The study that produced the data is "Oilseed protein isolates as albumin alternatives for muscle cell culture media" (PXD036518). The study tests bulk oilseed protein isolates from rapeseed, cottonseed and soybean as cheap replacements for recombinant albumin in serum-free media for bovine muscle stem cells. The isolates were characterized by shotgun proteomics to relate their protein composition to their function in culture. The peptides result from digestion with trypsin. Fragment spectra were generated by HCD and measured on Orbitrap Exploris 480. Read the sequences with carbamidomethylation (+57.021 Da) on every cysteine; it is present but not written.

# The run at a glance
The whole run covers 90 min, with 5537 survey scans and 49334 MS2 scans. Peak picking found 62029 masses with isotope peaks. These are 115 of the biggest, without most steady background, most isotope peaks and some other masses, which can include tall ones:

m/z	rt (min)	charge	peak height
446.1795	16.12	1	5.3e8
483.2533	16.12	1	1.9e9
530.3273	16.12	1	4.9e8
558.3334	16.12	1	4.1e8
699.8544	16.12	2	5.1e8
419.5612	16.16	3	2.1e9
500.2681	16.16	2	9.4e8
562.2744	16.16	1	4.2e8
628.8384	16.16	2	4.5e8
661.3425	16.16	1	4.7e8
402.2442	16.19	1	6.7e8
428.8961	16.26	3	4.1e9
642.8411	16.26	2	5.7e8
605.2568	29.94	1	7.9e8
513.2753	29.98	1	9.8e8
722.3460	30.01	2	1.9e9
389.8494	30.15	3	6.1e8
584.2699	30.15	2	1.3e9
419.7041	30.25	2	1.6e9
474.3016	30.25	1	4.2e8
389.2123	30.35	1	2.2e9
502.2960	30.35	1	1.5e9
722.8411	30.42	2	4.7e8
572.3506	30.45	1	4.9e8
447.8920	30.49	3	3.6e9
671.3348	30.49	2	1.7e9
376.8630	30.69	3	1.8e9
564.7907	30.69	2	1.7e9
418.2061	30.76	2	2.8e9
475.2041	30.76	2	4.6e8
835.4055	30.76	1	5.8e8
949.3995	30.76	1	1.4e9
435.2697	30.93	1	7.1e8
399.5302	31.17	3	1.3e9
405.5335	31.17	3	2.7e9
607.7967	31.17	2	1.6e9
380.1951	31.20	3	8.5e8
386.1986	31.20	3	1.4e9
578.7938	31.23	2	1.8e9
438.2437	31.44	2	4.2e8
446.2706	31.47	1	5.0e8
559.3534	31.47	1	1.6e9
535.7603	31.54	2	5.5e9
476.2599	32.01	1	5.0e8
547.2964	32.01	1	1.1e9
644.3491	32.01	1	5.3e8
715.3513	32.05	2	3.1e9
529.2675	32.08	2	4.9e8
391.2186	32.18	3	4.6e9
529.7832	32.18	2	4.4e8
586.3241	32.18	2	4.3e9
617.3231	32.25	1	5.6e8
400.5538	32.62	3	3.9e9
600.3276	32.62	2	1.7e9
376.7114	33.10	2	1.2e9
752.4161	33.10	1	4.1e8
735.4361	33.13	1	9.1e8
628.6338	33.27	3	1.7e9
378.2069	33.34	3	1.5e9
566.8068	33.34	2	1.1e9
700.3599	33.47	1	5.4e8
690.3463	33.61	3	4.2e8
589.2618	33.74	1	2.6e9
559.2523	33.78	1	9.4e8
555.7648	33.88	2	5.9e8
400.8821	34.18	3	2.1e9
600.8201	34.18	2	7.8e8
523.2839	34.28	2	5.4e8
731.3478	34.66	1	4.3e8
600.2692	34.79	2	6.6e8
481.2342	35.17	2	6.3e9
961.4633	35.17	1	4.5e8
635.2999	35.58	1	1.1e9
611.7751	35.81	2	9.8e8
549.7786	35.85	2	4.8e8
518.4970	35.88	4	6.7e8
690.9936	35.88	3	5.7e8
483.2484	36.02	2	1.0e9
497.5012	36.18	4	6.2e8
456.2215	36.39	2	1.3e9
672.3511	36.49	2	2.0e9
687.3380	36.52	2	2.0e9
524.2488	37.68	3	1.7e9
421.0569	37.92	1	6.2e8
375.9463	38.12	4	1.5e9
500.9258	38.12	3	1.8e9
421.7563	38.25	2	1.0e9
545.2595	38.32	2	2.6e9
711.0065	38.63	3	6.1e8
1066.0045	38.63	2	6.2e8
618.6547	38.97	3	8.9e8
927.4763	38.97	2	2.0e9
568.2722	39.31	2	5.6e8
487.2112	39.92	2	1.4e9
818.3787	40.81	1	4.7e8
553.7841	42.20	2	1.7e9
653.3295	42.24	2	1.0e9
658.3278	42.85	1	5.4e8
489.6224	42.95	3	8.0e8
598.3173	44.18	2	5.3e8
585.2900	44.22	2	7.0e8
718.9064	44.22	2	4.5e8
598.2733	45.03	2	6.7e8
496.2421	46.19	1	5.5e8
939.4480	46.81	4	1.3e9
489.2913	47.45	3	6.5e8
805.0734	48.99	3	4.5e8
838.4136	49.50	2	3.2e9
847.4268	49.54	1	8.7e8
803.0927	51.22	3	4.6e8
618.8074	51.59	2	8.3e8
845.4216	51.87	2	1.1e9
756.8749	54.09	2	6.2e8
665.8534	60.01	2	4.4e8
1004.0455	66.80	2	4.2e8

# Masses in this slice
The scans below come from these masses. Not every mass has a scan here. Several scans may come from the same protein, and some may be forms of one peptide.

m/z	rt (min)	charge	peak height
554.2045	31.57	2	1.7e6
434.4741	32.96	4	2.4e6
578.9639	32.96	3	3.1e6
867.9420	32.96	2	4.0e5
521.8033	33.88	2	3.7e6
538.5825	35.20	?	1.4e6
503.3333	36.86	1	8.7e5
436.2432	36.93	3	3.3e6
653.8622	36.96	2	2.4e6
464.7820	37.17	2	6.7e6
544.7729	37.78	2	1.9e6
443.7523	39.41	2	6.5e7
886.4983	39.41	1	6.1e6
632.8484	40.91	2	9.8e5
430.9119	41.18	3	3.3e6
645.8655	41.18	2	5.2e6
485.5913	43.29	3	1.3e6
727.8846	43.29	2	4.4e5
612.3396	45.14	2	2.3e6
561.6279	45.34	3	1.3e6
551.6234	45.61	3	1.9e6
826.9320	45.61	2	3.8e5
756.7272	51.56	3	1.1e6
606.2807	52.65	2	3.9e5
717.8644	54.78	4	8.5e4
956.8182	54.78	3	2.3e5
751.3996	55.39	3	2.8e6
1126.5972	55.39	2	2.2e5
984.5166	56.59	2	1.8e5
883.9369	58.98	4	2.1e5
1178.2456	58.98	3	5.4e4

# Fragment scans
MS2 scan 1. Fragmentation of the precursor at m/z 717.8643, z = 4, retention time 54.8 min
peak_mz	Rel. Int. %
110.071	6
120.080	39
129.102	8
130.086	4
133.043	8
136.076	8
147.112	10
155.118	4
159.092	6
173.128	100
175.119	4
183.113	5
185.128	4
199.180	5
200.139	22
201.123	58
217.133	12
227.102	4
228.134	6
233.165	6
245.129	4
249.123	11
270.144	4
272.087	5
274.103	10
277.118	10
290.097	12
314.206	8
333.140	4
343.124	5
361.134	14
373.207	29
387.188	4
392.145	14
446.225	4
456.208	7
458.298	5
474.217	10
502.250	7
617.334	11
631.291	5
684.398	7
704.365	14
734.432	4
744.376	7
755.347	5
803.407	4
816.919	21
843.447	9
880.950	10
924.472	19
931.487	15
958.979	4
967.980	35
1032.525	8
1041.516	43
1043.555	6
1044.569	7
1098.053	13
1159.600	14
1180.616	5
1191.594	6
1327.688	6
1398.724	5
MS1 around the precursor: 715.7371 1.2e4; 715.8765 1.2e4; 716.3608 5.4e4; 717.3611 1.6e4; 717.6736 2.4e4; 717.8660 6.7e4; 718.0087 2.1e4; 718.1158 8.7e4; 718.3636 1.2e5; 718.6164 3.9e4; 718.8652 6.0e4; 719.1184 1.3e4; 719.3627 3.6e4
ID: SLLSSDALFSSGAPHAFHSIVLEEPEK
How sure: high, 99%
Also possible: none close
From: Amine oxidase (HID58_048148, A0ABQ8B199)
Marked peaks: 147.112 y1, 373.207 y3, 502.250 y4, 631.291 y5, 744.376 y6, 843.447 y7, 1043.555 y9, 1180.616 y10, 1327.688 y11, 1398.724 y12, 816.919 y14^2, 880.950 y16^2, 924.472 y17^2, 967.980 y18^2, 1041.516 y19^2, 1098.053 y20^2, 201.123 b2, 314.206 b3, 129.102 y1-H2O, 130.086 y1-NH3, 958.979 y18-H2O^2, 183.113 b2-H2O, 173.128 a2, 185.128 int AL, 227.102 int EP, 272.087 int SSD-H2O, 274.103 int SDA, 290.097 int SSD, 361.134 int SSDA, 387.188 int SDAL, 110.071 immonium H, 120.080 immonium F

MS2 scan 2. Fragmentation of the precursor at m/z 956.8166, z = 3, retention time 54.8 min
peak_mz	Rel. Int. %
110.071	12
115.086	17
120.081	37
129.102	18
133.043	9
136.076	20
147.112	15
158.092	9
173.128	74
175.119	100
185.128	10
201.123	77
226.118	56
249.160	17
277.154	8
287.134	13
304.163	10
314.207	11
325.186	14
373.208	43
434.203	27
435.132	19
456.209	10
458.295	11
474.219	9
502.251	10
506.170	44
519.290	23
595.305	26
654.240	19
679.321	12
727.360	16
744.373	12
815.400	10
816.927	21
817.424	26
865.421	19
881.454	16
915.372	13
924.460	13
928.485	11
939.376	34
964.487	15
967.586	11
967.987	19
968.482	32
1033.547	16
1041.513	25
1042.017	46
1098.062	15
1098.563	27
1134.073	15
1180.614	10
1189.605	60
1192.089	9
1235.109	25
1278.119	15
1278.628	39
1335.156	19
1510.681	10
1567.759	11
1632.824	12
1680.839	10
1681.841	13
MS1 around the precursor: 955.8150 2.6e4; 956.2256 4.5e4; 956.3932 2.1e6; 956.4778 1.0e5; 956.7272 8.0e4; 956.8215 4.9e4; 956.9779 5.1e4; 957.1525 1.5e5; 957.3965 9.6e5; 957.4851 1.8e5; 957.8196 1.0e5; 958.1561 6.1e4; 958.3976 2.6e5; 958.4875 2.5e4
Same neutral mass as scan 1, at another charge and at about the same time. Recurring here: scan 1's y4, y6, y10, y14^2, y17^2, y18^2, y19^2 and y20^2.
ID: SLLSSDALFSSGAPHAFHSIVLEEPEK
How sure: fairly high, 90%
Also possible: none close
From: Amine oxidase (HID58_048148, A0ABQ8B199)
Marked peaks: 147.112 y1, 373.208 y3, 502.251 y4, 744.373 y6, 1180.614 y10, 1632.824 y14, 816.927 y14^2, 924.460 y17^2, 967.987 y18^2, 1041.513 y19^2, 1098.062 y20^2, 1278.119 y24^2, 201.123 b2, 314.207 b3, 129.102 y1-H2O, 727.360 y6-NH3, 173.128 a2, 226.118 int GAP, 110.071 immonium H, 120.081 immonium F, 817.424 y14^2 M+1, 968.482 y18^2 M+1, 1042.017 y19^2 M+1, 1098.563 y20^2 M+1, 1278.628 y24^2 M+1
Further peaks fit a co-eluting peptide: IYQTATHLPRVCNIPQVSICPFQK/3 at m/z 957.49, with 277.154 b2, 519.290 y4, 679.321 y5, 815.400 b7, 928.485 b8

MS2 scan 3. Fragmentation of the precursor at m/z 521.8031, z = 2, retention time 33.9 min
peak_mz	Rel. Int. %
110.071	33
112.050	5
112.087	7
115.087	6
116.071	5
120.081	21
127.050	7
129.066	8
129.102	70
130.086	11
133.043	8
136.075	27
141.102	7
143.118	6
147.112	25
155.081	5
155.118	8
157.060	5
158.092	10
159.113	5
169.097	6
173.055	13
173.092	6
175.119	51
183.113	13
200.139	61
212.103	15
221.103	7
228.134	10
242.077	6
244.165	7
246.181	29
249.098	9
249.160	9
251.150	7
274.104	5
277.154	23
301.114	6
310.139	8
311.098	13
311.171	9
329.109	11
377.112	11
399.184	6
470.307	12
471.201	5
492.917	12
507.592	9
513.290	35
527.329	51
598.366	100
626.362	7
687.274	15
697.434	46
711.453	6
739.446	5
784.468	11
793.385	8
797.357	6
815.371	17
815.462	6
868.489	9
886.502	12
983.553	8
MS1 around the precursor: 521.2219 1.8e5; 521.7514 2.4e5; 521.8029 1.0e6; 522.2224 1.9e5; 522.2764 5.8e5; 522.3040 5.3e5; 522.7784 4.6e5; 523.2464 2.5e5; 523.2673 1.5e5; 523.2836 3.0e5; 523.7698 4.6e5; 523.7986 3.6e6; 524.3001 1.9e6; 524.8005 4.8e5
ID: RAEIVGLER
How sure: medium, 80%
Also possible: none close
From: a variant or close relative of BnaAnng05720D protein (BnaAnng05720D, A0A078HPD4), if the peptide is right
Marked peaks: 175.119 y1, 815.462 y7, 886.502 y8, 626.362 b6, 739.446 b7, 868.489 b8, 158.092 y1-NH3, 598.366 a6, 711.453 a7, 513.290 precursor-NH3^2, 112.087 immonium R-NH3

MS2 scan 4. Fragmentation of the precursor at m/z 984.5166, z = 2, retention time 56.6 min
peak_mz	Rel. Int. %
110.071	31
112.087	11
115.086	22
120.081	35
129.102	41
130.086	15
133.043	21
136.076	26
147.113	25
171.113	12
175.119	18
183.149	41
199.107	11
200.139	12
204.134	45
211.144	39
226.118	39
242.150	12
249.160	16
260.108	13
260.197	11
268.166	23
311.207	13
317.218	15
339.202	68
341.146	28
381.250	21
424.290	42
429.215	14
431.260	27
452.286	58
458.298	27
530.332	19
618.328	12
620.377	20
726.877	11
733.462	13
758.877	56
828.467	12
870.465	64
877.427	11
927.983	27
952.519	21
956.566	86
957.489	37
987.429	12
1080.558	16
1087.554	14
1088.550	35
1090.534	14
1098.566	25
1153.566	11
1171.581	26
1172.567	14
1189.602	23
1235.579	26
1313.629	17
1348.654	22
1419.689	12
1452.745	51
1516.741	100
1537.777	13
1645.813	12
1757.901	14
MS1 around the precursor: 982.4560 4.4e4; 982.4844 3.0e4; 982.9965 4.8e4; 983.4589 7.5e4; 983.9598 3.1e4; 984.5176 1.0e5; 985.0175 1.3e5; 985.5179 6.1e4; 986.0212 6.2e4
ID: LPLGAPALM[+15.9949]MSPQDVNIGK
How sure: fairly high, 95%
Also possible: none close
From: a variant or close relative of BnaAnng05720D protein (BnaAnng05720D, A0A078HPD4)
Marked peaks: 147.113 y1, 204.134 y2, 317.218 y3, 431.260 y4, 530.332 y5, 870.465 y8, 957.489 y9, 1088.550 y10, 1235.579 y11, 1348.654 y12, 1419.689 y13, 1516.741 y14, 758.877 y14^2, 1757.901 y17, 927.983 y18^2, 211.144 b2, 381.250 b4, 452.286 b5, 620.377 b7, 733.462 b8, 1098.566 b11, 1537.777 b15, 129.102 y1-H2O, 130.086 y1-NH3, 1171.581 y11-CH4SO, 1452.745 y14-CH4SO, 726.877 y14-CH4SO^2, 1080.558 b11-H2O, 183.149 a2, 424.290 a5, 952.519 precursor-CH4SO^2, 171.113 int LG, 226.118 int PQ, 242.150 int LGA, 268.166 int PLG, 339.202 int PLGA, 341.146 int PQD, 429.215 int PALM[+15.9949]

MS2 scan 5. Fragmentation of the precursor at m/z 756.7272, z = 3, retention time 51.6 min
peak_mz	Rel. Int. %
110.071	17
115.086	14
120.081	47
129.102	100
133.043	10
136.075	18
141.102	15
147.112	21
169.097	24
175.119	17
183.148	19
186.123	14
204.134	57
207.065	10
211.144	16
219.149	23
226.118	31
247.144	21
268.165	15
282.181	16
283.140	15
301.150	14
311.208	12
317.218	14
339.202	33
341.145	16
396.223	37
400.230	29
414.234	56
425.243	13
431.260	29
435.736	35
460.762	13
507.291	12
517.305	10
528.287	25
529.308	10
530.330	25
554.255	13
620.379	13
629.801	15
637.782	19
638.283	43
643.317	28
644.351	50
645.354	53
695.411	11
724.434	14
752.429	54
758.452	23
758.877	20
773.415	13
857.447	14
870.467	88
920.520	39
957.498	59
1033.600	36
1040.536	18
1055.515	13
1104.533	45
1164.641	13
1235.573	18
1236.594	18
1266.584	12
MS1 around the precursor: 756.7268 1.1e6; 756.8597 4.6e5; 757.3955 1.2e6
Compared with scan 4, the neutral mass is about 300.14 Da heavier. Shared peaks include scan 4's y2, y3, y4, y5, y8, y9, y11 and y14^2. Moved by the same mass: scan 4's b5 to 752.429 (b8 here), b7 to 920.520 (b10 here), b8 to 1033.600 (b11 here).
ID: GDKLPLGAPALMM[+15.9949]SPQDVNIGK
How sure: high, 99%
Also possible: none close
From: a variant or close relative of BnaAnng05720D protein (BnaAnng05720D, A0A078HPD4)
Marked peaks: 147.112 y1, 204.134 y2, 317.218 y3, 431.260 y4, 530.330 y5, 645.354 y6, 773.415 y7, 870.467 y8, 435.736 y8^2, 957.498 y9, 1104.533 y10, 1235.573 y11, 758.877 y14^2, 301.150 b3, 414.234 b4, 752.429 b8, 425.243 b9^2, 920.520 b10, 460.762 b10^2, 1033.600 b11, 517.305 b11^2, 1164.641 b12, 129.102 y1-H2O, 186.123 y2-H2O, 1040.536 y10-CH4SO, 283.140 b3-H2O, 396.223 b4-H2O, 247.144 b5-H2O^2, 724.434 a8, 141.102 int AP-CO, 169.097 int AP, 183.148 int LP-CO, 211.144 int LP, 226.118 int PQ, 268.165 int PLG, 282.181 int PAL, 339.202 int PLGA, 341.145 int PQD, 507.291 int PLGAPA, 554.255 int PQDVN

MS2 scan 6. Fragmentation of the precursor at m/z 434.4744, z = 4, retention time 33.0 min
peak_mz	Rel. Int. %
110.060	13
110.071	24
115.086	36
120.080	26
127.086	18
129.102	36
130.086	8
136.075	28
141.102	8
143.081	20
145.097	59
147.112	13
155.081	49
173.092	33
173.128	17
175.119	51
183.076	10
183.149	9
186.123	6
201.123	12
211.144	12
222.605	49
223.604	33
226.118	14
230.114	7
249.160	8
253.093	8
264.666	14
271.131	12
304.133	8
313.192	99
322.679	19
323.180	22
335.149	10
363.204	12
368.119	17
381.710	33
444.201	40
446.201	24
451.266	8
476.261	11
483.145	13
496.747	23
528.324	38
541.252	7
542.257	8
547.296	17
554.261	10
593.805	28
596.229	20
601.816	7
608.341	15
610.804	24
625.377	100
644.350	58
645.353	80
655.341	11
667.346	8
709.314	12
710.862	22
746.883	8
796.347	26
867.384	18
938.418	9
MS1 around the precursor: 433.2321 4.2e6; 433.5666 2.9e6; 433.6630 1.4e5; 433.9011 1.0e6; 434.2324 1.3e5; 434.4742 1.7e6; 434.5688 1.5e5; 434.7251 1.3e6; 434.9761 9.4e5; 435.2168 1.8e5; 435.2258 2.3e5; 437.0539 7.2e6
ID: ATAASLLDHDDPPQKR
How sure: high, 99%
Also possible: none close
From: Amine oxidase (HID58_048148, A0ABQ8B199)
Marked peaks: 175.119 y1, 528.324 y4, 264.666 y4^2, 625.377 y5, 313.192 y5^2, 496.747 y8^2, 554.261 y9^2, 610.804 y10^2, 667.346 y11^2, 710.862 y12^2, 173.092 b2, 155.081 b2-H2O, 226.118 b3-H2O, 145.097 a2, 230.114 int AAS, 368.119 int DHD, 451.266 int PPQK, 483.145 int DHDD, 110.071 immonium H

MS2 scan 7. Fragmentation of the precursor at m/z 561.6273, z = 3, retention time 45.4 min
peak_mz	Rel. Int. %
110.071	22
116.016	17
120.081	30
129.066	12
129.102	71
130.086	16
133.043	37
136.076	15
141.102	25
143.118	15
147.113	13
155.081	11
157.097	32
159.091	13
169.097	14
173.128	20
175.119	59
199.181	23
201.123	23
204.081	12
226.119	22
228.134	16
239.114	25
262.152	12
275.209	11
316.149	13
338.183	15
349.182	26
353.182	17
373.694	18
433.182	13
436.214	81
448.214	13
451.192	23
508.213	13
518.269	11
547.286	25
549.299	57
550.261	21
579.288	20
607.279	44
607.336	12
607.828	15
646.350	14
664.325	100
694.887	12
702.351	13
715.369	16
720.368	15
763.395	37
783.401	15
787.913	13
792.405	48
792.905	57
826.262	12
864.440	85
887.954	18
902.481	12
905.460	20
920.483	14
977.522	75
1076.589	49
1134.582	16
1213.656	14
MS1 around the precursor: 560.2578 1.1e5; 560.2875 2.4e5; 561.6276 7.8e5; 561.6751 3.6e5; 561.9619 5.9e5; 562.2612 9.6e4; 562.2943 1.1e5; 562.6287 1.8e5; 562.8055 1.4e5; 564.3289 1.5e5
ID: VGPDTHVLTVDLSSSR
How sure: high, 99%
Also possible: none close
From: Amine oxidase (HID58_048148, A0ABQ8B199)
Marked peaks: 175.119 y1, 262.152 y2, 349.182 y3, 436.214 y4, 549.299 y5, 664.325 y6, 763.395 y7, 864.440 y8, 977.522 y9, 1076.589 y10, 1213.656 y11, 607.336 y11^2, 715.369 y13^2, 792.405 y15^2, 157.097 b2, 607.279 b6, 920.483 b9, 1134.582 b11, 783.401 y15-H2O^2, 902.481 b9-H2O, 702.351 b14-H2O^2, 129.102 a2, 579.288 a6, 155.081 int GP, 173.128 int TV-CO, 201.123 int TV, 239.114 int TH, 316.149 int TVD, 338.183 int THV, 451.192 int PDTH, 550.261 int PDTHV, 110.071 immonium H, 792.905 y15^2 M+1

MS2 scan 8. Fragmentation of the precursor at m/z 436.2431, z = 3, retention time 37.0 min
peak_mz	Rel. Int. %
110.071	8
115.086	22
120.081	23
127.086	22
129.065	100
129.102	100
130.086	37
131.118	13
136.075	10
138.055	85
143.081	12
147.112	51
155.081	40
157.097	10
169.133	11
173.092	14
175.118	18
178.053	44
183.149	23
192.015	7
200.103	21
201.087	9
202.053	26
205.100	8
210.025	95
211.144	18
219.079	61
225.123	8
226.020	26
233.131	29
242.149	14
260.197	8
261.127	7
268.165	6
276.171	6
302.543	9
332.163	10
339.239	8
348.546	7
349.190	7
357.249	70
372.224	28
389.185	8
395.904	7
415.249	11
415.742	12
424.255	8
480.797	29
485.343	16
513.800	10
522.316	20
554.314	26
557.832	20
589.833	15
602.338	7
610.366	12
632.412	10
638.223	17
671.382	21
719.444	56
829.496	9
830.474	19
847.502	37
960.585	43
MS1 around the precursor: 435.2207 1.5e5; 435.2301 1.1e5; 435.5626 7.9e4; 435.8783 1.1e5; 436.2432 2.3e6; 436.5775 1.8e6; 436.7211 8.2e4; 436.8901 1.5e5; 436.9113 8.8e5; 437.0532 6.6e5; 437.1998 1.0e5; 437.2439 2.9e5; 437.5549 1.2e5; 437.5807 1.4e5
ID: GAAM[+15.9949]LQSFKPIK
How sure: high, 99%
Also possible: none close
From: a variant or close relative of BnaAnng05720D protein (BnaAnng05720D, A0A078HPD4)
Marked peaks: 147.112 y1, 260.197 y2, 357.249 y3, 485.343 y4, 632.412 y5, 719.444 y6, 847.502 y7, 424.255 y7^2, 960.585 y8, 480.797 y8^2, 554.314 y9^2, 589.833 y10^2, 129.065 b2, 200.103 b3, 129.102 y1-H2O, 130.086 y1-NH3, 339.239 y3-H2O, 829.496 y7-H2O, 830.474 y7-NH3, 415.249 y7-H2O^2, 415.742 y7-NH3^2, 522.316 y9-CH4SO^2, 557.832 y10-CH4SO^2, 332.163 int AM[+15.9949]L, 389.185 int M[+15.9949]LQ, 120.081 immonium F

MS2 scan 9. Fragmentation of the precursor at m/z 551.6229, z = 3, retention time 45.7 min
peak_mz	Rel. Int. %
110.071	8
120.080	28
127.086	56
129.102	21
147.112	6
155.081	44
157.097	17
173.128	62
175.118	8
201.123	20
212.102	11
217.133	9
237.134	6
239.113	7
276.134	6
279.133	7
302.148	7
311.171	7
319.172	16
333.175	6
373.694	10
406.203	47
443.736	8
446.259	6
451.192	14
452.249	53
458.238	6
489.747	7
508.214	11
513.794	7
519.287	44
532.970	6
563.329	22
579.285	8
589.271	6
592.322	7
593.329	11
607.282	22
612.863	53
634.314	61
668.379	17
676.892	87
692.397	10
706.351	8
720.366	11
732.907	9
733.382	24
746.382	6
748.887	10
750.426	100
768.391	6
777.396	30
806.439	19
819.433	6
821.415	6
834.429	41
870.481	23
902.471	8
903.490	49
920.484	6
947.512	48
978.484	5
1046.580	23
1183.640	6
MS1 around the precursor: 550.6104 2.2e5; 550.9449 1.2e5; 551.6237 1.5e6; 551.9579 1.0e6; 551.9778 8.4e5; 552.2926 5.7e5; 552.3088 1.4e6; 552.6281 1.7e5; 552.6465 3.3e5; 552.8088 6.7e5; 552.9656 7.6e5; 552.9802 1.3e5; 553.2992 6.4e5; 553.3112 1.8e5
ID: VGPDTHVLTVDLSSGR
How sure: high, 99%
Also possible: none close
From: a variant or close relative of Amine oxidase (HID58_048148, A0ABQ8B199)
Marked peaks: 175.118 y1, 319.172 y3, 406.203 y4, 519.287 y5, 634.314 y6, 733.382 y7, 834.429 y8, 947.512 y9, 1046.580 y10, 1183.640 y11, 592.322 y11^2, 748.887 y14^2, 777.396 y15^2, 157.097 b2, 607.282 b6, 706.351 b7, 819.433 b8, 920.484 b9, 302.148 y3-NH3, 768.391 y15-H2O^2, 589.271 b6-H2O, 902.471 b9-H2O, 129.102 a2, 579.285 a6, 451.192 int PDTH, 110.071 immonium H

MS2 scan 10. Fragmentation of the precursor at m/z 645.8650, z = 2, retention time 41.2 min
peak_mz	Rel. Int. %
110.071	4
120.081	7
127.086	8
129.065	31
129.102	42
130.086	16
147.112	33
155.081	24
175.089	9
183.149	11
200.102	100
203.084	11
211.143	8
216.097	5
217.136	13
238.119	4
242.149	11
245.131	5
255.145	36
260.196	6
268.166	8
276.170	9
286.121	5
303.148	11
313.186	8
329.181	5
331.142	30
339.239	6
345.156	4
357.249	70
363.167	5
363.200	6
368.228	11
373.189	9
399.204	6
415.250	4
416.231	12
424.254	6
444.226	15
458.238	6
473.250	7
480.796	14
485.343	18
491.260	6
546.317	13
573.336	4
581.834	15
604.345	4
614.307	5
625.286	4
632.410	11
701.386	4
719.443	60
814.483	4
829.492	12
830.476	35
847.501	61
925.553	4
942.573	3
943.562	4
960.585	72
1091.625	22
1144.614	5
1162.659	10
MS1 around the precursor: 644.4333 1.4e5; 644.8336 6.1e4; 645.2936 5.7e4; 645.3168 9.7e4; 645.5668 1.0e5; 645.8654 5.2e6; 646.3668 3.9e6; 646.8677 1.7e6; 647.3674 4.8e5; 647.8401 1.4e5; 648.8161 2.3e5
Against scan 8, this peptide measures about 15.99 Da lighter. Recurring here: scan 8's y3, y4, y5, y6, y7, y7^2, y8 and y8^2. Moved by the same mass, divided by the ion's charge: scan 8's y9^2 to 546.317, y10^2 to 581.834.
ID: GAAMLQSFKPIK
How sure: high, 99%
Also possible: none close
From: a variant or close relative of BnaAnng05720D protein (BnaAnng05720D, A0A078HPD4)
Marked peaks: 147.112 y1, 260.196 y2, 357.249 y3, 485.343 y4, 632.410 y5, 719.443 y6, 847.501 y7, 424.254 y7^2, 960.585 y8, 480.796 y8^2, 1091.625 y9, 546.317 y9^2, 1162.659 y10, 581.834 y10^2, 129.065 b2, 200.102 b3, 331.142 b4, 444.226 b5, 1144.614 b11, 129.102 y1-H2O, 130.086 y1-NH3, 339.239 y3-H2O, 829.492 y7-H2O, 830.476 y7-NH3, 415.250 y7-H2O^2, 942.573 y8-H2O, 943.562 y8-NH3, 303.148 a4, 416.231 a5, 175.089 int AM-CO, 183.149 int PI-CO, 203.084 int AM, 211.143 int PI, 216.097 int QS, 217.136 int ML-CO, 242.149 int LQ, 245.131 int ML, 276.170 int FK, 329.181 int LQS, 345.156 int QSF-H2O, 363.167 int QSF, 363.200 int SFK, 373.189 int MLQ, 491.260 int QSFK, 120.081 immonium F

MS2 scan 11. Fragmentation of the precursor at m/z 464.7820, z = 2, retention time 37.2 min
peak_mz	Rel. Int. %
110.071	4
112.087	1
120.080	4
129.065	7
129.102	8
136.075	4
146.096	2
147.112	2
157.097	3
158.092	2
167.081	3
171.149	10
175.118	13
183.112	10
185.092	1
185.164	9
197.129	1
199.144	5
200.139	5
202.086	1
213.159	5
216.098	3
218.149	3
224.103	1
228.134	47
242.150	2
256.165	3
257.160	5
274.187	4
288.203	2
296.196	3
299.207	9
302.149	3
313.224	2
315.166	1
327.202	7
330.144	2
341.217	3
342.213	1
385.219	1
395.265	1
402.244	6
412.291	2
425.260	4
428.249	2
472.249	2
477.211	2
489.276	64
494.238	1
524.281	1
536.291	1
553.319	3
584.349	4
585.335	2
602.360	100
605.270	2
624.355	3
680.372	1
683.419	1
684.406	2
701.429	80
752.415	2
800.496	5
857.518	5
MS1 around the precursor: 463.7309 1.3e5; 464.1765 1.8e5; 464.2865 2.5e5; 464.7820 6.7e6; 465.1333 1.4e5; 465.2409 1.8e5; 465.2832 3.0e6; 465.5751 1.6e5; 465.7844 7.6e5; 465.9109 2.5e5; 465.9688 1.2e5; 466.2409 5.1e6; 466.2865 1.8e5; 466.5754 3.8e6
ID: AGVVLSQVR
How sure: high, 99%
Also possible: none close
From: Amine oxidase (HID58_048148, A0ABQ8B199)
Marked peaks: 175.118 y1, 274.187 y2, 402.244 y3, 489.276 y4, 602.360 y5, 701.429 y6, 800.496 y7, 857.518 y8, 129.065 b2, 228.134 b3, 327.202 b4, 158.092 y1-NH3, 257.160 y2-NH3, 385.219 y3-NH3, 472.249 y4-NH3, 584.349 y5-H2O, 585.335 y5-NH3, 683.419 y6-H2O, 684.406 y6-NH3, 342.213 y6-H2O^2, 200.139 a3, 299.207 a4, 129.102 int GV-CO, 157.097 int GV, 171.149 int VV-CO, 185.164 int VL-CO, 199.144 int VV, 213.159 int VL, 216.098 int SQ, 256.165 int GVV, 315.166 int SQV, 428.249 int VLSQ, 112.087 immonium R-NH3

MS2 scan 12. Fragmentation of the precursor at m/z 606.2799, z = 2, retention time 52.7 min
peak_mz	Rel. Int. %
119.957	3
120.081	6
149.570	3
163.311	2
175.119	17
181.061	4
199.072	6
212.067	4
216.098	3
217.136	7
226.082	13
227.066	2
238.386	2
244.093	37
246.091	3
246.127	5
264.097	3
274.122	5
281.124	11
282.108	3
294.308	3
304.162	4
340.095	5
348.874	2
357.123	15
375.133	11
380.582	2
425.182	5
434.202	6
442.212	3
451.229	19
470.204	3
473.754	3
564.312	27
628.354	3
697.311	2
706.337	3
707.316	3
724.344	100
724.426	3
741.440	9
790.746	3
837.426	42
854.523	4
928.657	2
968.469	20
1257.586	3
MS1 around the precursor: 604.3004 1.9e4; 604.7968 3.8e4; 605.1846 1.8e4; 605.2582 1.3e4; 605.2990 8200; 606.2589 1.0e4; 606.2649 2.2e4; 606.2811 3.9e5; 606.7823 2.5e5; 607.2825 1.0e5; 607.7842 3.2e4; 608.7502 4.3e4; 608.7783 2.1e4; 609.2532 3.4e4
ID: ENMICIFER
How sure: high, 99%
Also possible: none close
From: Amine oxidase (HID58_048148, A0ABQ8B199)
Marked peaks: 175.119 y1, 304.162 y2, 451.229 y3, 564.312 y4, 724.344 y5, 837.426 y6, 968.469 y7, 244.093 b2, 375.133 b3, 434.202 y3-NH3, 706.337 y5-H2O, 707.316 y5-NH3, 226.082 b2-H2O, 227.066 b2-NH3, 357.123 b3-H2O, 470.204 b4-H2O, 216.098 a2, 246.091 int NM, 246.127 int IC-CO, 274.122 int IC, 120.081 immonium F

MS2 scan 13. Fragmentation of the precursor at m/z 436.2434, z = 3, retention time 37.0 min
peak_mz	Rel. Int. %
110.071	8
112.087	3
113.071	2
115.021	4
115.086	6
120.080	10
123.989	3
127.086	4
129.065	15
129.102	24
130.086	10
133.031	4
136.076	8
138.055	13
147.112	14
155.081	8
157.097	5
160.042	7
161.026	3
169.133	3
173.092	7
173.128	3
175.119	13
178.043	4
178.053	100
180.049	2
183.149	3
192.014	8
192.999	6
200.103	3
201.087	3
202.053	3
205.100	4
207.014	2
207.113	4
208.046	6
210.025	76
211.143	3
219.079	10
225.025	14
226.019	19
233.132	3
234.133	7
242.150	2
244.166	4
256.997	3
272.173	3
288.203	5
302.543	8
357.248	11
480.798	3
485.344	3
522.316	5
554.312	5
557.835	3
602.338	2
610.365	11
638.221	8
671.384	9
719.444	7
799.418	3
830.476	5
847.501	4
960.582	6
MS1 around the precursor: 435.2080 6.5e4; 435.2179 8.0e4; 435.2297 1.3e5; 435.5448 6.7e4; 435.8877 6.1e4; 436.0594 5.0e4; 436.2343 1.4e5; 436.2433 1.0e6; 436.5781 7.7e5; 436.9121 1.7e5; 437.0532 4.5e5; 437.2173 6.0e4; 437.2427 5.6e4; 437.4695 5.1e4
The same precursor as scan 8 and at about the same time. Recurring here: that scan's y1, y3, y4, y6, y7, y8, y8^2 and y9^2.
ID: GAAM[+15.9949]LQSFKPIK
How sure: high, 99%
Also possible: none close
From: a variant or close relative of BnaAnng05720D protein (BnaAnng05720D, A0A078HPD4)
Marked peaks: 147.112 y1, 357.248 y3, 485.344 y4, 719.444 y6, 847.501 y7, 960.582 y8, 480.798 y8^2, 554.312 y9^2, 129.065 b2, 200.103 b3, 129.102 y1-H2O, 130.086 y1-NH3, 830.476 y7-NH3, 522.316 y9-CH4SO^2, 120.080 immonium F

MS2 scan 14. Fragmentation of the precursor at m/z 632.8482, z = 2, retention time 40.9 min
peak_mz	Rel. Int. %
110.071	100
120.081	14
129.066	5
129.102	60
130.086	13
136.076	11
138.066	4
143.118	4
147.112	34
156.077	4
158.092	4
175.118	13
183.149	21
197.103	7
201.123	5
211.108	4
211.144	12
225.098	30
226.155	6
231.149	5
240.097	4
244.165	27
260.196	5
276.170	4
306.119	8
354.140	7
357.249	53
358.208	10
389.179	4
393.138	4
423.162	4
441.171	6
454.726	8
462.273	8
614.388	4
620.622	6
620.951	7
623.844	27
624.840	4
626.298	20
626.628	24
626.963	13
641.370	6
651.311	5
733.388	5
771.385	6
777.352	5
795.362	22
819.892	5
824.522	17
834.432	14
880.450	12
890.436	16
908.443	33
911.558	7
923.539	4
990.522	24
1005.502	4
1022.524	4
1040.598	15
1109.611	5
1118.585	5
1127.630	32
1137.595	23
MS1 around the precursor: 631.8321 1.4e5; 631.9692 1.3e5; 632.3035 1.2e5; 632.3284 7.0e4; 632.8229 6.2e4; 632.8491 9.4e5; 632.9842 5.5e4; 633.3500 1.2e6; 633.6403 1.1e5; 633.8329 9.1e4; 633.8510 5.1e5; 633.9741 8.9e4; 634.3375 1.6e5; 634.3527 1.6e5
ID: HSESPISGLPIK
How sure: high, 99%
Also possible: none close
From: Amine oxidase (HID58_048148, A0ABQ8B199)
Marked peaks: 147.112 y1, 260.196 y2, 357.249 y3, 614.388 y6, 824.522 y8, 911.558 y9, 1040.598 y10, 1127.630 y11, 225.098 b2, 354.140 b3, 441.171 b4, 651.311 b6, 795.362 b8, 908.443 b9, 454.726 b9^2, 1005.502 b10, 1118.585 b11, 129.102 y1-H2O, 130.086 y1-NH3, 1109.611 y11-H2O, 423.162 b4-H2O, 777.352 b8-H2O, 389.179 b8-H2O^2, 890.436 b9-H2O, 197.103 a2, 880.450 a9, 623.844 precursor-H2O^2, 183.149 int PI-CO, 201.123 int IS, 211.144 int PI, 110.071 immonium H
Further peaks fit a co-eluting peptide: KFGVTEFVNPK/2 at m/z 633.35, with 244.165 y2, 276.170 b2, 358.208 y3, 733.388 y6, 834.432 y7, 990.522 y9, 1022.524 b9, 1137.595 y10

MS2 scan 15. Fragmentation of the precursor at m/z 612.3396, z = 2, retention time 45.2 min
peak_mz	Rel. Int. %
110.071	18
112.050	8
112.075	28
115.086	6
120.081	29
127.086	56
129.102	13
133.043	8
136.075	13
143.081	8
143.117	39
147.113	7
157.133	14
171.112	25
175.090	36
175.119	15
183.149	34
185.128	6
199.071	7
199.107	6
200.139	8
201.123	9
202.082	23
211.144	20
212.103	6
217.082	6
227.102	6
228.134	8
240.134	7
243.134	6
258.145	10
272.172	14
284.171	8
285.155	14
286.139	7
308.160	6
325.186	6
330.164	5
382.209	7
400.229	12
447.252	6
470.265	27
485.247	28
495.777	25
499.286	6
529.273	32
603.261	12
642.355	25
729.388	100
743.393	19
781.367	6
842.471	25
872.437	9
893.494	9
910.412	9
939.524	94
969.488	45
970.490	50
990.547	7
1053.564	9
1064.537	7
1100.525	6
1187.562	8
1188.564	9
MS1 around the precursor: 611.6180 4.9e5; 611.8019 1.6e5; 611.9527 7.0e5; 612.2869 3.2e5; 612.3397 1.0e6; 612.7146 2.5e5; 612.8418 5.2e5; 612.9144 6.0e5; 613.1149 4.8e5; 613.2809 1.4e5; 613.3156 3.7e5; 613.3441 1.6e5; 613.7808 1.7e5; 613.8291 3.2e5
ID: GLNPISIEQPR
How sure: high, 99%
Also possible: none close
From: Amine oxidase (HID58_048148, A0ABQ8B199)
Marked peaks: 175.119 y1, 272.172 y2, 400.229 y3, 529.273 y4, 642.355 y5, 729.388 y6, 842.471 y7, 939.524 y8, 470.265 y8^2, 1053.564 y9, 171.112 b2, 285.155 b3, 382.209 b4, 143.117 a2, 325.186 int LNP, 330.164 int SIE
Further peaks fit a co-eluting peptide: AMSNIESMPEGFNHLR/3 at m/z 611.62, with 743.393 y6, 872.437 y7, 969.488 y8, 1100.525 y9, 1187.562 y10

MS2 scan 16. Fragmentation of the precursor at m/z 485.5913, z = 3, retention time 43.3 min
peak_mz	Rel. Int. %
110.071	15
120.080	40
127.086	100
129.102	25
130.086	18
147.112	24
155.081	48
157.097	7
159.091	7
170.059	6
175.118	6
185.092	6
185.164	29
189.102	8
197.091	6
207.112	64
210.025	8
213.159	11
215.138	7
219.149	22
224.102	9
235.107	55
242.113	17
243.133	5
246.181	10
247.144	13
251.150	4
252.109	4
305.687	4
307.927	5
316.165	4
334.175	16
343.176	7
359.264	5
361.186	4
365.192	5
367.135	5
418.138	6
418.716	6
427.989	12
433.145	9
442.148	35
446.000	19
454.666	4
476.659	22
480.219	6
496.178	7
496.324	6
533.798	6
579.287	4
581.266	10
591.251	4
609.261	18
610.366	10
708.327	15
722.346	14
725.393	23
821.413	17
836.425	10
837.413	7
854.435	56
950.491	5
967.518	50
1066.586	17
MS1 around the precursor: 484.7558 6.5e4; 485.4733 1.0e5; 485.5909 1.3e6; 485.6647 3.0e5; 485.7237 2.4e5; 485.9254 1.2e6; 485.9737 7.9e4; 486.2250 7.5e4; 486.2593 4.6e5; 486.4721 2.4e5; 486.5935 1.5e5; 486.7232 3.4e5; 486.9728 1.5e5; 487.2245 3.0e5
ID: GPSFVIEDNHLVK
How sure: high, 99%
Also possible: none close
From: Amine oxidase (HID58_048148, A0ABQ8B199)
Marked peaks: 147.112 y1, 246.181 y2, 359.264 y3, 496.324 y4, 610.366 y5, 305.687 y5^2, 725.393 y6, 854.435 y7, 967.518 y8, 1066.586 y9, 533.798 y9^2, 155.081 b2, 242.113 b3, 129.102 y1-H2O, 130.086 y1-NH3, 836.425 y7-H2O, 837.413 y7-NH3, 418.716 y7-H2O^2, 950.491 y8-NH3, 224.102 b3-H2O, 127.086 a2, 157.097 int PS-CO, 185.092 int PS, 185.164 int VI-CO, 207.112 int SF-CO, 213.159 int VI, 215.138 int IE-CO, 219.149 int FV-CO, 235.107 int SF, 243.133 int IE, 247.144 int FV, 251.150 int HL, 252.109 int NH, 316.165 int SFV-H2O, 334.175 int SFV, 365.192 int NHL, 367.135 int DNH, 480.219 int DNHL, 496.178 int EDNH, 110.071 immonium H, 120.080 immonium F

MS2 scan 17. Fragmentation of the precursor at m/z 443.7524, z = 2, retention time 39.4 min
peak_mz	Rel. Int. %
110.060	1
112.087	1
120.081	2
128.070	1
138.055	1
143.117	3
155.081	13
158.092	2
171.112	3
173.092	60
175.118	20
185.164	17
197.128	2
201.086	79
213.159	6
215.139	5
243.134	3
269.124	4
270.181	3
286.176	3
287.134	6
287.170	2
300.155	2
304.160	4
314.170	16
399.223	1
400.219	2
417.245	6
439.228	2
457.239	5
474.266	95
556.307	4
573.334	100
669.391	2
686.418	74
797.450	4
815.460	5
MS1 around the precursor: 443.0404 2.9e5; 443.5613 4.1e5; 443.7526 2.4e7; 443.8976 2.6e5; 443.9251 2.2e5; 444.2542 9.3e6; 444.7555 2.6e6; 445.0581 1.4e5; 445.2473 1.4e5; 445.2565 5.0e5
ID: AEIVGLER
How sure: high, 99%
Also possible: none close
From: a variant or close relative of BnaAnng05720D protein (BnaAnng05720D, A0A078HPD4)
Marked peaks: 175.118 y1, 304.160 y2, 417.245 y3, 474.266 y4, 573.334 y5, 287.170 y5^2, 686.418 y6, 815.460 y7, 201.086 b2, 314.170 b3, 158.092 y1-NH3, 287.134 y2-NH3, 400.219 y3-NH3, 457.239 y4-NH3, 556.307 y5-NH3, 669.391 y6-NH3, 797.450 y7-H2O, 173.092 a2, 286.176 a3, 143.117 int GL-CO, 171.112 int GL, 185.164 int IV-CO, 213.159 int IV, 215.139 int EI-CO, 243.134 int EI, 270.181 int IVG, 300.155 int GLE, 399.223 int EIVG, 112.087 immonium R-NH3

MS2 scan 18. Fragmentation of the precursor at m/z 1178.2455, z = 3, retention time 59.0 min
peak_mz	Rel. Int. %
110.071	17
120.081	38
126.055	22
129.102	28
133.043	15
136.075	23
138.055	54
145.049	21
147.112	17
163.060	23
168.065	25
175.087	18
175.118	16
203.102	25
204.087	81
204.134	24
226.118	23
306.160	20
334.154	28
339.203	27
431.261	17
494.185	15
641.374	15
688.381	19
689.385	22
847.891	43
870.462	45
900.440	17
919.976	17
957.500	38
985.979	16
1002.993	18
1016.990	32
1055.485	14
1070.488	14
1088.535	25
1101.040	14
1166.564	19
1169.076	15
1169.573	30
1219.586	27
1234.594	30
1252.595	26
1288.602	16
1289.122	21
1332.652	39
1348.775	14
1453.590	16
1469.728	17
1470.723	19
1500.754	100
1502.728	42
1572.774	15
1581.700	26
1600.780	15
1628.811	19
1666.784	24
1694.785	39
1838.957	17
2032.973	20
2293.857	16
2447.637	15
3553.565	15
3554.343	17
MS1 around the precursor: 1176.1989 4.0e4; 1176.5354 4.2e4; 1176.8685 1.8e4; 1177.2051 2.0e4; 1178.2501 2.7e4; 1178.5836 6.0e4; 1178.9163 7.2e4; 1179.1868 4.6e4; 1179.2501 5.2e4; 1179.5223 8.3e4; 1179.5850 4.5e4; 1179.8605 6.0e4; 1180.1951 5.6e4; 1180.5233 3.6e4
Relative to scan 5, this peptide measures about 1264.55 Da heavier. Shared peaks include that scan's y1, y2, y4, y8 and y9.
ID: FWCTWQTDRGDKLPLGAPALMMSPQDVNIGK
How sure: high, 99%
Also possible: none close
From: a variant or close relative of BnaAnng05720D protein (BnaAnng05720D, A0A078HPD4)
Marked peaks: 147.112 y1, 204.134 y2, 431.261 y4, 870.462 y8, 957.500 y9, 1088.535 y10, 1219.586 y11, 1332.652 y12, 1500.754 y14, 1628.811 y16, 1838.957 y18, 919.976 y18^2, 1469.728 y27^2, 334.154 b2, 494.185 b3, 1453.590 b11, 1581.700 b12, 1694.785 b13, 847.891 b13^2, 2032.973 b17, 1016.990 b17^2, 1101.040 b19^2, 1288.602 b22^2, 129.102 y1-H2O, 306.160 a2, 1666.784 a13, 226.118 int PQ, 339.203 int PLGA, 120.081 immonium F, 133.043 immonium C(cam)

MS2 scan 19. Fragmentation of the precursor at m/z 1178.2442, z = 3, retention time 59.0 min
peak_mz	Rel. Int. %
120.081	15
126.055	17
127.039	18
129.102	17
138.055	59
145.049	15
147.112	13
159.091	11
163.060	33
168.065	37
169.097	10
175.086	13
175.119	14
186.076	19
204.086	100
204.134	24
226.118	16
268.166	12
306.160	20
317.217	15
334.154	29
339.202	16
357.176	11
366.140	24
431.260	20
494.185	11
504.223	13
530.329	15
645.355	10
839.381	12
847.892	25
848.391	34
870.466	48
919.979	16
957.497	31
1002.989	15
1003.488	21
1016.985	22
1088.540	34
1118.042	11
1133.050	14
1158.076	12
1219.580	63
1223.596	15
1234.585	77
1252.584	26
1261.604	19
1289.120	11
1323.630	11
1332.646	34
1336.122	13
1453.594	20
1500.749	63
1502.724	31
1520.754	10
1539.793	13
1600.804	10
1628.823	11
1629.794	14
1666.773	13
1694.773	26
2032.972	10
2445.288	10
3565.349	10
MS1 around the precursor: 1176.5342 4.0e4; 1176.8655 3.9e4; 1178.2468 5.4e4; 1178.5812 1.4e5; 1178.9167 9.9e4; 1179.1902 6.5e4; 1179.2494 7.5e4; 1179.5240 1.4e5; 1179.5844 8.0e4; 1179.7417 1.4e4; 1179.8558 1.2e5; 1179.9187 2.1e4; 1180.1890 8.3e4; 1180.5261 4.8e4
The same precursor as scan 18 and at about the same time. Recurring here: that scan's y4, y8, y9, y10, y11, y14, y16 and y18^2.
ID: FWCTWQTDRGDKLPLGAPALMMSPQDVNIGK
How sure: high, 99%
Also possible: none close
From: a variant or close relative of BnaAnng05720D protein (BnaAnng05720D, A0A078HPD4)
Marked peaks: 147.112 y1, 204.134 y2, 317.217 y3, 431.260 y4, 530.329 y5, 645.355 y6, 870.466 y8, 957.497 y9, 1088.540 y10, 1219.580 y11, 1500.749 y14, 1628.823 y16, 919.979 y18^2, 334.154 b2, 494.185 b3, 1453.594 b11, 1694.773 b13, 847.892 b13^2, 2032.972 b17, 1016.985 b17^2, 129.102 y1-H2O, 839.381 b13-NH3^2, 1323.630 b23-NH3^2, 306.160 a2, 1666.773 a13, 169.097 int AP, 226.118 int PQ, 268.166 int PLG, 339.202 int PLGA, 120.081 immonium F, 159.091 immonium W, 848.391 b13^2 M+1

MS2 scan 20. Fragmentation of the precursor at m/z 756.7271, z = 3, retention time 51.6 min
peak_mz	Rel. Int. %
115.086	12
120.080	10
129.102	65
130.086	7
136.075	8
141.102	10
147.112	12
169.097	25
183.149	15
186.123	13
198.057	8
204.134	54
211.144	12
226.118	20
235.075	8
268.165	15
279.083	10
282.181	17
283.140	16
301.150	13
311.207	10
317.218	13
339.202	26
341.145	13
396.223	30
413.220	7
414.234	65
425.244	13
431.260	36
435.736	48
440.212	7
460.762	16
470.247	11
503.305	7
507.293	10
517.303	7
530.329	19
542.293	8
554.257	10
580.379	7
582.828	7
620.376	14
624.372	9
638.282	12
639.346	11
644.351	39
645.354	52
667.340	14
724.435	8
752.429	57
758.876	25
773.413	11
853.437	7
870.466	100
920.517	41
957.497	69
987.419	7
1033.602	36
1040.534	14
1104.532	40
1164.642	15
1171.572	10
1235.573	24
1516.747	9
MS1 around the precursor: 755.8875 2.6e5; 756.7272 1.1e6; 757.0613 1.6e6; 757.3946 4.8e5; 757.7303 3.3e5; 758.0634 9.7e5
The same precursor as scan 5 and at about the same time. The peaks in common include that scan's y6, y7, y8, y8^2, y9, y10, y11 and y14^2.
ID: GDKLPLGAPALMM[+15.9949]SPQDVNIGK
How sure: high, 99%
Also possible: none close
From: a variant or close relative of BnaAnng05720D protein (BnaAnng05720D, A0A078HPD4)
Marked peaks: 147.112 y1, 204.134 y2, 317.218 y3, 431.260 y4, 530.329 y5, 645.354 y6, 773.413 y7, 870.466 y8, 435.736 y8^2, 957.497 y9, 1104.532 y10, 1235.573 y11, 1516.747 y14, 758.876 y14^2, 301.150 b3, 414.234 b4, 624.372 b6, 752.429 b8, 425.244 b9^2, 920.517 b10, 460.762 b10^2, 1033.602 b11, 517.303 b11^2, 1164.642 b12, 582.828 b12^2, 129.102 y1-H2O, 130.086 y1-NH3, 186.123 y2-H2O, 853.437 y8-NH3, 470.247 y9-H2O^2, 1040.534 y10-CH4SO, 1171.572 y11-CH4SO, 283.140 b3-H2O, 396.223 b4-H2O, 724.435 a8, 141.102 int AP-CO, 169.097 int AP, 183.149 int LP-CO, 211.144 int LP, 226.118 int PQ, 235.075 int M[+15.9949]S, 268.165 int PLG, 279.083 int MM[+15.9949], 282.181 int PAL, 339.202 int PLGA, 341.145 int PQD, 413.220 int PALM, 440.212 int PQDV, 507.293 int PLGAPA, 554.257 int PQDVN, 667.340 int PQDVNI

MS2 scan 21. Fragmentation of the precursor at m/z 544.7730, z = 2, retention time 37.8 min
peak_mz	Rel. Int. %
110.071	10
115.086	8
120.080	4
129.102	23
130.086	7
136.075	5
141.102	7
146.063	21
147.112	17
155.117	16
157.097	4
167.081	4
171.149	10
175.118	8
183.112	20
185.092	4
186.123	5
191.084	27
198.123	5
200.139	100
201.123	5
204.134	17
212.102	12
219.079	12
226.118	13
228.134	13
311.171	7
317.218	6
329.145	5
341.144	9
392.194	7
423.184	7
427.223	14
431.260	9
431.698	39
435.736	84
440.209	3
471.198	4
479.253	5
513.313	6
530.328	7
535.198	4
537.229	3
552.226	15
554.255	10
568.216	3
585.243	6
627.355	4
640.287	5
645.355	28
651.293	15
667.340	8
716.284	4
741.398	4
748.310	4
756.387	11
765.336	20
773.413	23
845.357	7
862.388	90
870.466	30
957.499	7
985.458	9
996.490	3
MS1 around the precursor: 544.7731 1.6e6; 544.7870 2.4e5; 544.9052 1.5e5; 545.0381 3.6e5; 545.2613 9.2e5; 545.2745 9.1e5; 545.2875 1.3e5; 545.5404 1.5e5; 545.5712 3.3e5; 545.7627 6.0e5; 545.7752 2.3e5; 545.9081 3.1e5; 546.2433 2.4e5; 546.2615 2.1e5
Against scan 19, this peptide measures about 2444.18 Da lighter. Recurring here: scan 19's y1, y2, y3, y4, y5, y6, y8 and y9.
ID: MSPQDVNIGK
How sure: high, 99%
Also possible: none close
From: a variant or close relative of BnaAnng05720D protein (BnaAnng05720D, A0A078HPD4)
Marked peaks: 147.112 y1, 204.134 y2, 317.218 y3, 431.260 y4, 530.328 y5, 645.355 y6, 773.413 y7, 870.466 y8, 435.736 y8^2, 957.499 y9, 479.253 y9^2, 219.079 b2, 129.102 y1-H2O, 130.086 y1-NH3, 186.123 y2-H2O, 756.387 y7-NH3, 427.223 y8-NH3^2, 191.084 a2, 329.145 int DVN, 341.144 int PQD, 440.209 int PQDV, 554.255 int PQDVN, 667.340 int PQDVNI

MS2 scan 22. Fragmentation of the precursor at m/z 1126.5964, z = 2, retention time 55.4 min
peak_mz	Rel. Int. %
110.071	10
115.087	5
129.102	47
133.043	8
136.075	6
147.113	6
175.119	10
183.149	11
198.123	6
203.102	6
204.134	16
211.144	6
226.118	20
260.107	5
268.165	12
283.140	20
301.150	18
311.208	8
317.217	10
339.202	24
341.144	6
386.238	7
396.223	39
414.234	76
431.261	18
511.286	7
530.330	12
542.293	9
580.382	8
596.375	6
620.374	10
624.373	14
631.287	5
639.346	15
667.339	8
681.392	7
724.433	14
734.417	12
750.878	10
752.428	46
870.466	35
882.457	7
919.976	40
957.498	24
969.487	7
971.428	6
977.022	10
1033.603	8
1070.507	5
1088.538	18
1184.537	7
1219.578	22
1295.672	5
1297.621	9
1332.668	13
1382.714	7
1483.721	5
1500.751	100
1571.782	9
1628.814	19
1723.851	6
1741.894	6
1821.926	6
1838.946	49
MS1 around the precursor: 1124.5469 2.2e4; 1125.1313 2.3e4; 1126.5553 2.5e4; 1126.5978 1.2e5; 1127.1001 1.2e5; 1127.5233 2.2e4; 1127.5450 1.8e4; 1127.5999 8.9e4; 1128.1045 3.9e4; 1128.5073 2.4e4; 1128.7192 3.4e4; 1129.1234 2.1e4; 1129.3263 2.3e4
Relative to scan 20, this peptide measures about 15.98 Da lighter. Shared peaks include that scan's b11, y1, y2, y3, y4, y5, y8 and y9. Moved by the same mass, divided by the ion's charge: scan 20's y10 to 1088.538, y11 to 1219.578, y14 to 1500.751, y14^2 to 750.878.
ID: GDKLPLGAPALMMSPQDVNIGK
How sure: high, 99%
Also possible: none close
From: a variant or close relative of BnaAnng05720D protein (BnaAnng05720D, A0A078HPD4)
Marked peaks: 147.113 y1, 204.134 y2, 317.217 y3, 431.261 y4, 530.330 y5, 870.466 y8, 957.498 y9, 1088.538 y10, 1219.578 y11, 1332.668 y12, 1500.751 y14, 750.878 y14^2, 1571.782 y15, 1628.814 y16, 1741.894 y17, 1838.946 y18, 919.976 y18^2, 301.150 b3, 414.234 b4, 511.286 b5, 624.373 b6, 681.392 b7, 752.428 b8, 1033.603 b11, 1295.672 b13, 1382.714 b14, 1821.926 b18, 129.102 y1-H2O, 1483.721 y14-NH3, 283.140 b3-H2O, 396.223 b4-H2O, 734.417 b8-H2O, 386.238 a4, 596.375 a6, 724.433 a8, 183.149 int LP-CO, 198.123 int PQ-CO, 211.144 int LP, 226.118 int PQ, 268.165 int PLG, 339.202 int PLGA, 341.144 int PQD, 667.339 int PQDVNI

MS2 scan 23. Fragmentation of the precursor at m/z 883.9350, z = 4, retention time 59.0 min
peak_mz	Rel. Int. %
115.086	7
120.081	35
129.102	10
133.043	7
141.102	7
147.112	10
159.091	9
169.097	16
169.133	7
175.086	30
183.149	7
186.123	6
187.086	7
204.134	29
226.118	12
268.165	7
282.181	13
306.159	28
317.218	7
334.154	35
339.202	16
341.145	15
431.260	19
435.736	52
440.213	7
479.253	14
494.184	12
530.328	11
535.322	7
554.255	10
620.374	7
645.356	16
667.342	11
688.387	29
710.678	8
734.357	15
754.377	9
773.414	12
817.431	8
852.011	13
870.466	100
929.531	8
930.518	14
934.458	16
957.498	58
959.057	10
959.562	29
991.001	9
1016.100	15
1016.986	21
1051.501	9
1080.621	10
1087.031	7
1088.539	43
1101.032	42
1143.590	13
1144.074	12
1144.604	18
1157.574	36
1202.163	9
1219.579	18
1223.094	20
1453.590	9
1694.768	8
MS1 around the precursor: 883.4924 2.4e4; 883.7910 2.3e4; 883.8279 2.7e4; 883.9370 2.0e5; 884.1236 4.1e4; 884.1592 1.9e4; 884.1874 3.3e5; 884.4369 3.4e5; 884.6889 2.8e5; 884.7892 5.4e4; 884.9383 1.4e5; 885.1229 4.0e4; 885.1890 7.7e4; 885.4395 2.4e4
The same neutral mass as scan 19, in a different charge state and at about the same time. The peaks in common include scan 19's y3, y4, y5, y6, y8, y9, y10 and y11.
ID: FWCTWQTDRGDKLPLGAPALMMSPQDVNIGK
How sure: high, 99%
Also possible: none close
From: a variant or close relative of BnaAnng05720D protein (BnaAnng05720D, A0A078HPD4)
Marked peaks: 147.112 y1, 204.134 y2, 317.218 y3, 431.260 y4, 530.328 y5, 645.356 y6, 773.414 y7, 870.466 y8, 435.736 y8^2, 957.498 y9, 479.253 y9^2, 1088.539 y10, 1219.579 y11, 334.154 b2, 494.184 b3, 1453.590 b11, 1694.768 b13, 1016.986 b17^2, 710.678 b18^3, 1101.032 b19^2, 734.357 b19^3, 1157.574 b20^2, 1223.094 b21^2, 129.102 y1-H2O, 186.123 y2-H2O, 306.159 a2, 141.102 int AP-CO, 169.097 int AP, 226.118 int PQ, 268.165 int PLG, 282.181 int PAL, 339.202 int PLGA, 341.145 int PQD, 440.213 int PQDV, 554.255 int PQDVN, 667.342 int PQDVNI, 120.081 immonium F, 133.043 immonium C(cam), 159.091 immonium W

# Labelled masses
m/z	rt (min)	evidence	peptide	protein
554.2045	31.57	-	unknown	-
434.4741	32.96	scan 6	ATAASLLDHDDPPQKR	Amine oxidase (A0ABQ8B199)
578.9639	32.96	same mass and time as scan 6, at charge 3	ATAASLLDHDDPPQKR	Amine oxidase (A0ABQ8B199)
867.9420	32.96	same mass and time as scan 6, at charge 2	ATAASLLDHDDPPQKR	Amine oxidase (A0ABQ8B199)
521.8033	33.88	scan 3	RAEIVGLER (uncertain)	a variant or close relative of BnaAnng05720D protein (A0A078HPD4), if the peptide is right
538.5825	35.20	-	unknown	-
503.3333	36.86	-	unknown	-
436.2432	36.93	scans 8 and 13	GAAM[+15.9949]LQSFKPIK	a variant or close relative of BnaAnng05720D protein (A0A078HPD4)
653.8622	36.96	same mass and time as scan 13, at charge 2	GAAM[+15.9949]LQSFKPIK	a variant or close relative of BnaAnng05720D protein (A0A078HPD4)
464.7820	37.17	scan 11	AGVVLSQVR	Amine oxidase (A0ABQ8B199)
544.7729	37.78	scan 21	MSPQDVNIGK	a variant or close relative of BnaAnng05720D protein (A0A078HPD4)
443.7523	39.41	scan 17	AEIVGLER	a variant or close relative of BnaAnng05720D protein (A0A078HPD4)
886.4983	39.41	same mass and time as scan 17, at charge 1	AEIVGLER	a variant or close relative of BnaAnng05720D protein (A0A078HPD4)
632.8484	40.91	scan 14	HSESPISGLPIK	Amine oxidase (A0ABQ8B199)
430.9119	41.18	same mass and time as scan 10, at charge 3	GAAMLQSFKPIK	a variant or close relative of BnaAnng05720D protein (A0A078HPD4)
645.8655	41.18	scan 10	GAAMLQSFKPIK	a variant or close relative of BnaAnng05720D protein (A0A078HPD4)
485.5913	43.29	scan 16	GPSFVIEDNHLVK	Amine oxidase (A0ABQ8B199)
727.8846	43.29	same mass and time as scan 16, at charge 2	GPSFVIEDNHLVK	Amine oxidase (A0ABQ8B199)
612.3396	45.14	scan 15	GLNPISIEQPR	Amine oxidase (A0ABQ8B199)
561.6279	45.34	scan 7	VGPDTHVLTVDLSSSR	Amine oxidase (A0ABQ8B199)
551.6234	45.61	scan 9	VGPDTHVLTVDLSSGR	a variant or close relative of Amine oxidase (A0ABQ8B199)
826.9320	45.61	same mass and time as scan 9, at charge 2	VGPDTHVLTVDLSSGR	a variant or close relative of Amine oxidase (A0ABQ8B199)
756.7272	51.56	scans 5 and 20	GDKLPLGAPALMM[+15.9949]SPQDVNIGK	a variant or close relative of BnaAnng05720D protein (A0A078HPD4)
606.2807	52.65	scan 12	ENMICIFER	Amine oxidase (A0ABQ8B199)
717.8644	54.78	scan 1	SLLSSDALFSSGAPHAFHSIVLEEPEK	Amine oxidase (A0ABQ8B199)
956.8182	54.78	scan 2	SLLSSDALFSSGAPHAFHSIVLEEPEK	Amine oxidase (A0ABQ8B199)
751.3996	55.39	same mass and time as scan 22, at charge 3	GDKLPLGAPALMMSPQDVNIGK	a variant or close relative of BnaAnng05720D protein (A0A078HPD4)
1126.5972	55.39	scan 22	GDKLPLGAPALMMSPQDVNIGK	a variant or close relative of BnaAnng05720D protein (A0A078HPD4)
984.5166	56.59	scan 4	LPLGAPALM[+15.9949]MSPQDVNIGK	a variant or close relative of BnaAnng05720D protein (A0A078HPD4)
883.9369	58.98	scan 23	FWCTWQTDRGDKLPLGAPALMMSPQDVNIGK	a variant or close relative of BnaAnng05720D protein (A0A078HPD4)
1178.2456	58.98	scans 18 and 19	FWCTWQTDRGDKLPLGAPALMMSPQDVNIGK	a variant or close relative of BnaAnng05720D protein (A0A078HPD4)

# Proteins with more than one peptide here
- Scans 1, 2, 6, 7, 9, 11, 12, 14, 15 and 16: 9 peptides of Amine oxidase (HID58_048148, A0ABQ8B199) or of its close relatives.
- Scans 4, 5, 8, 10, 13, 17, 18, 19, 20, 21, 22 and 23: 6 peptides of BnaAnng05720D protein (BnaAnng05720D, A0A078HPD4) or of its close relatives. Scan 3 may belong here too.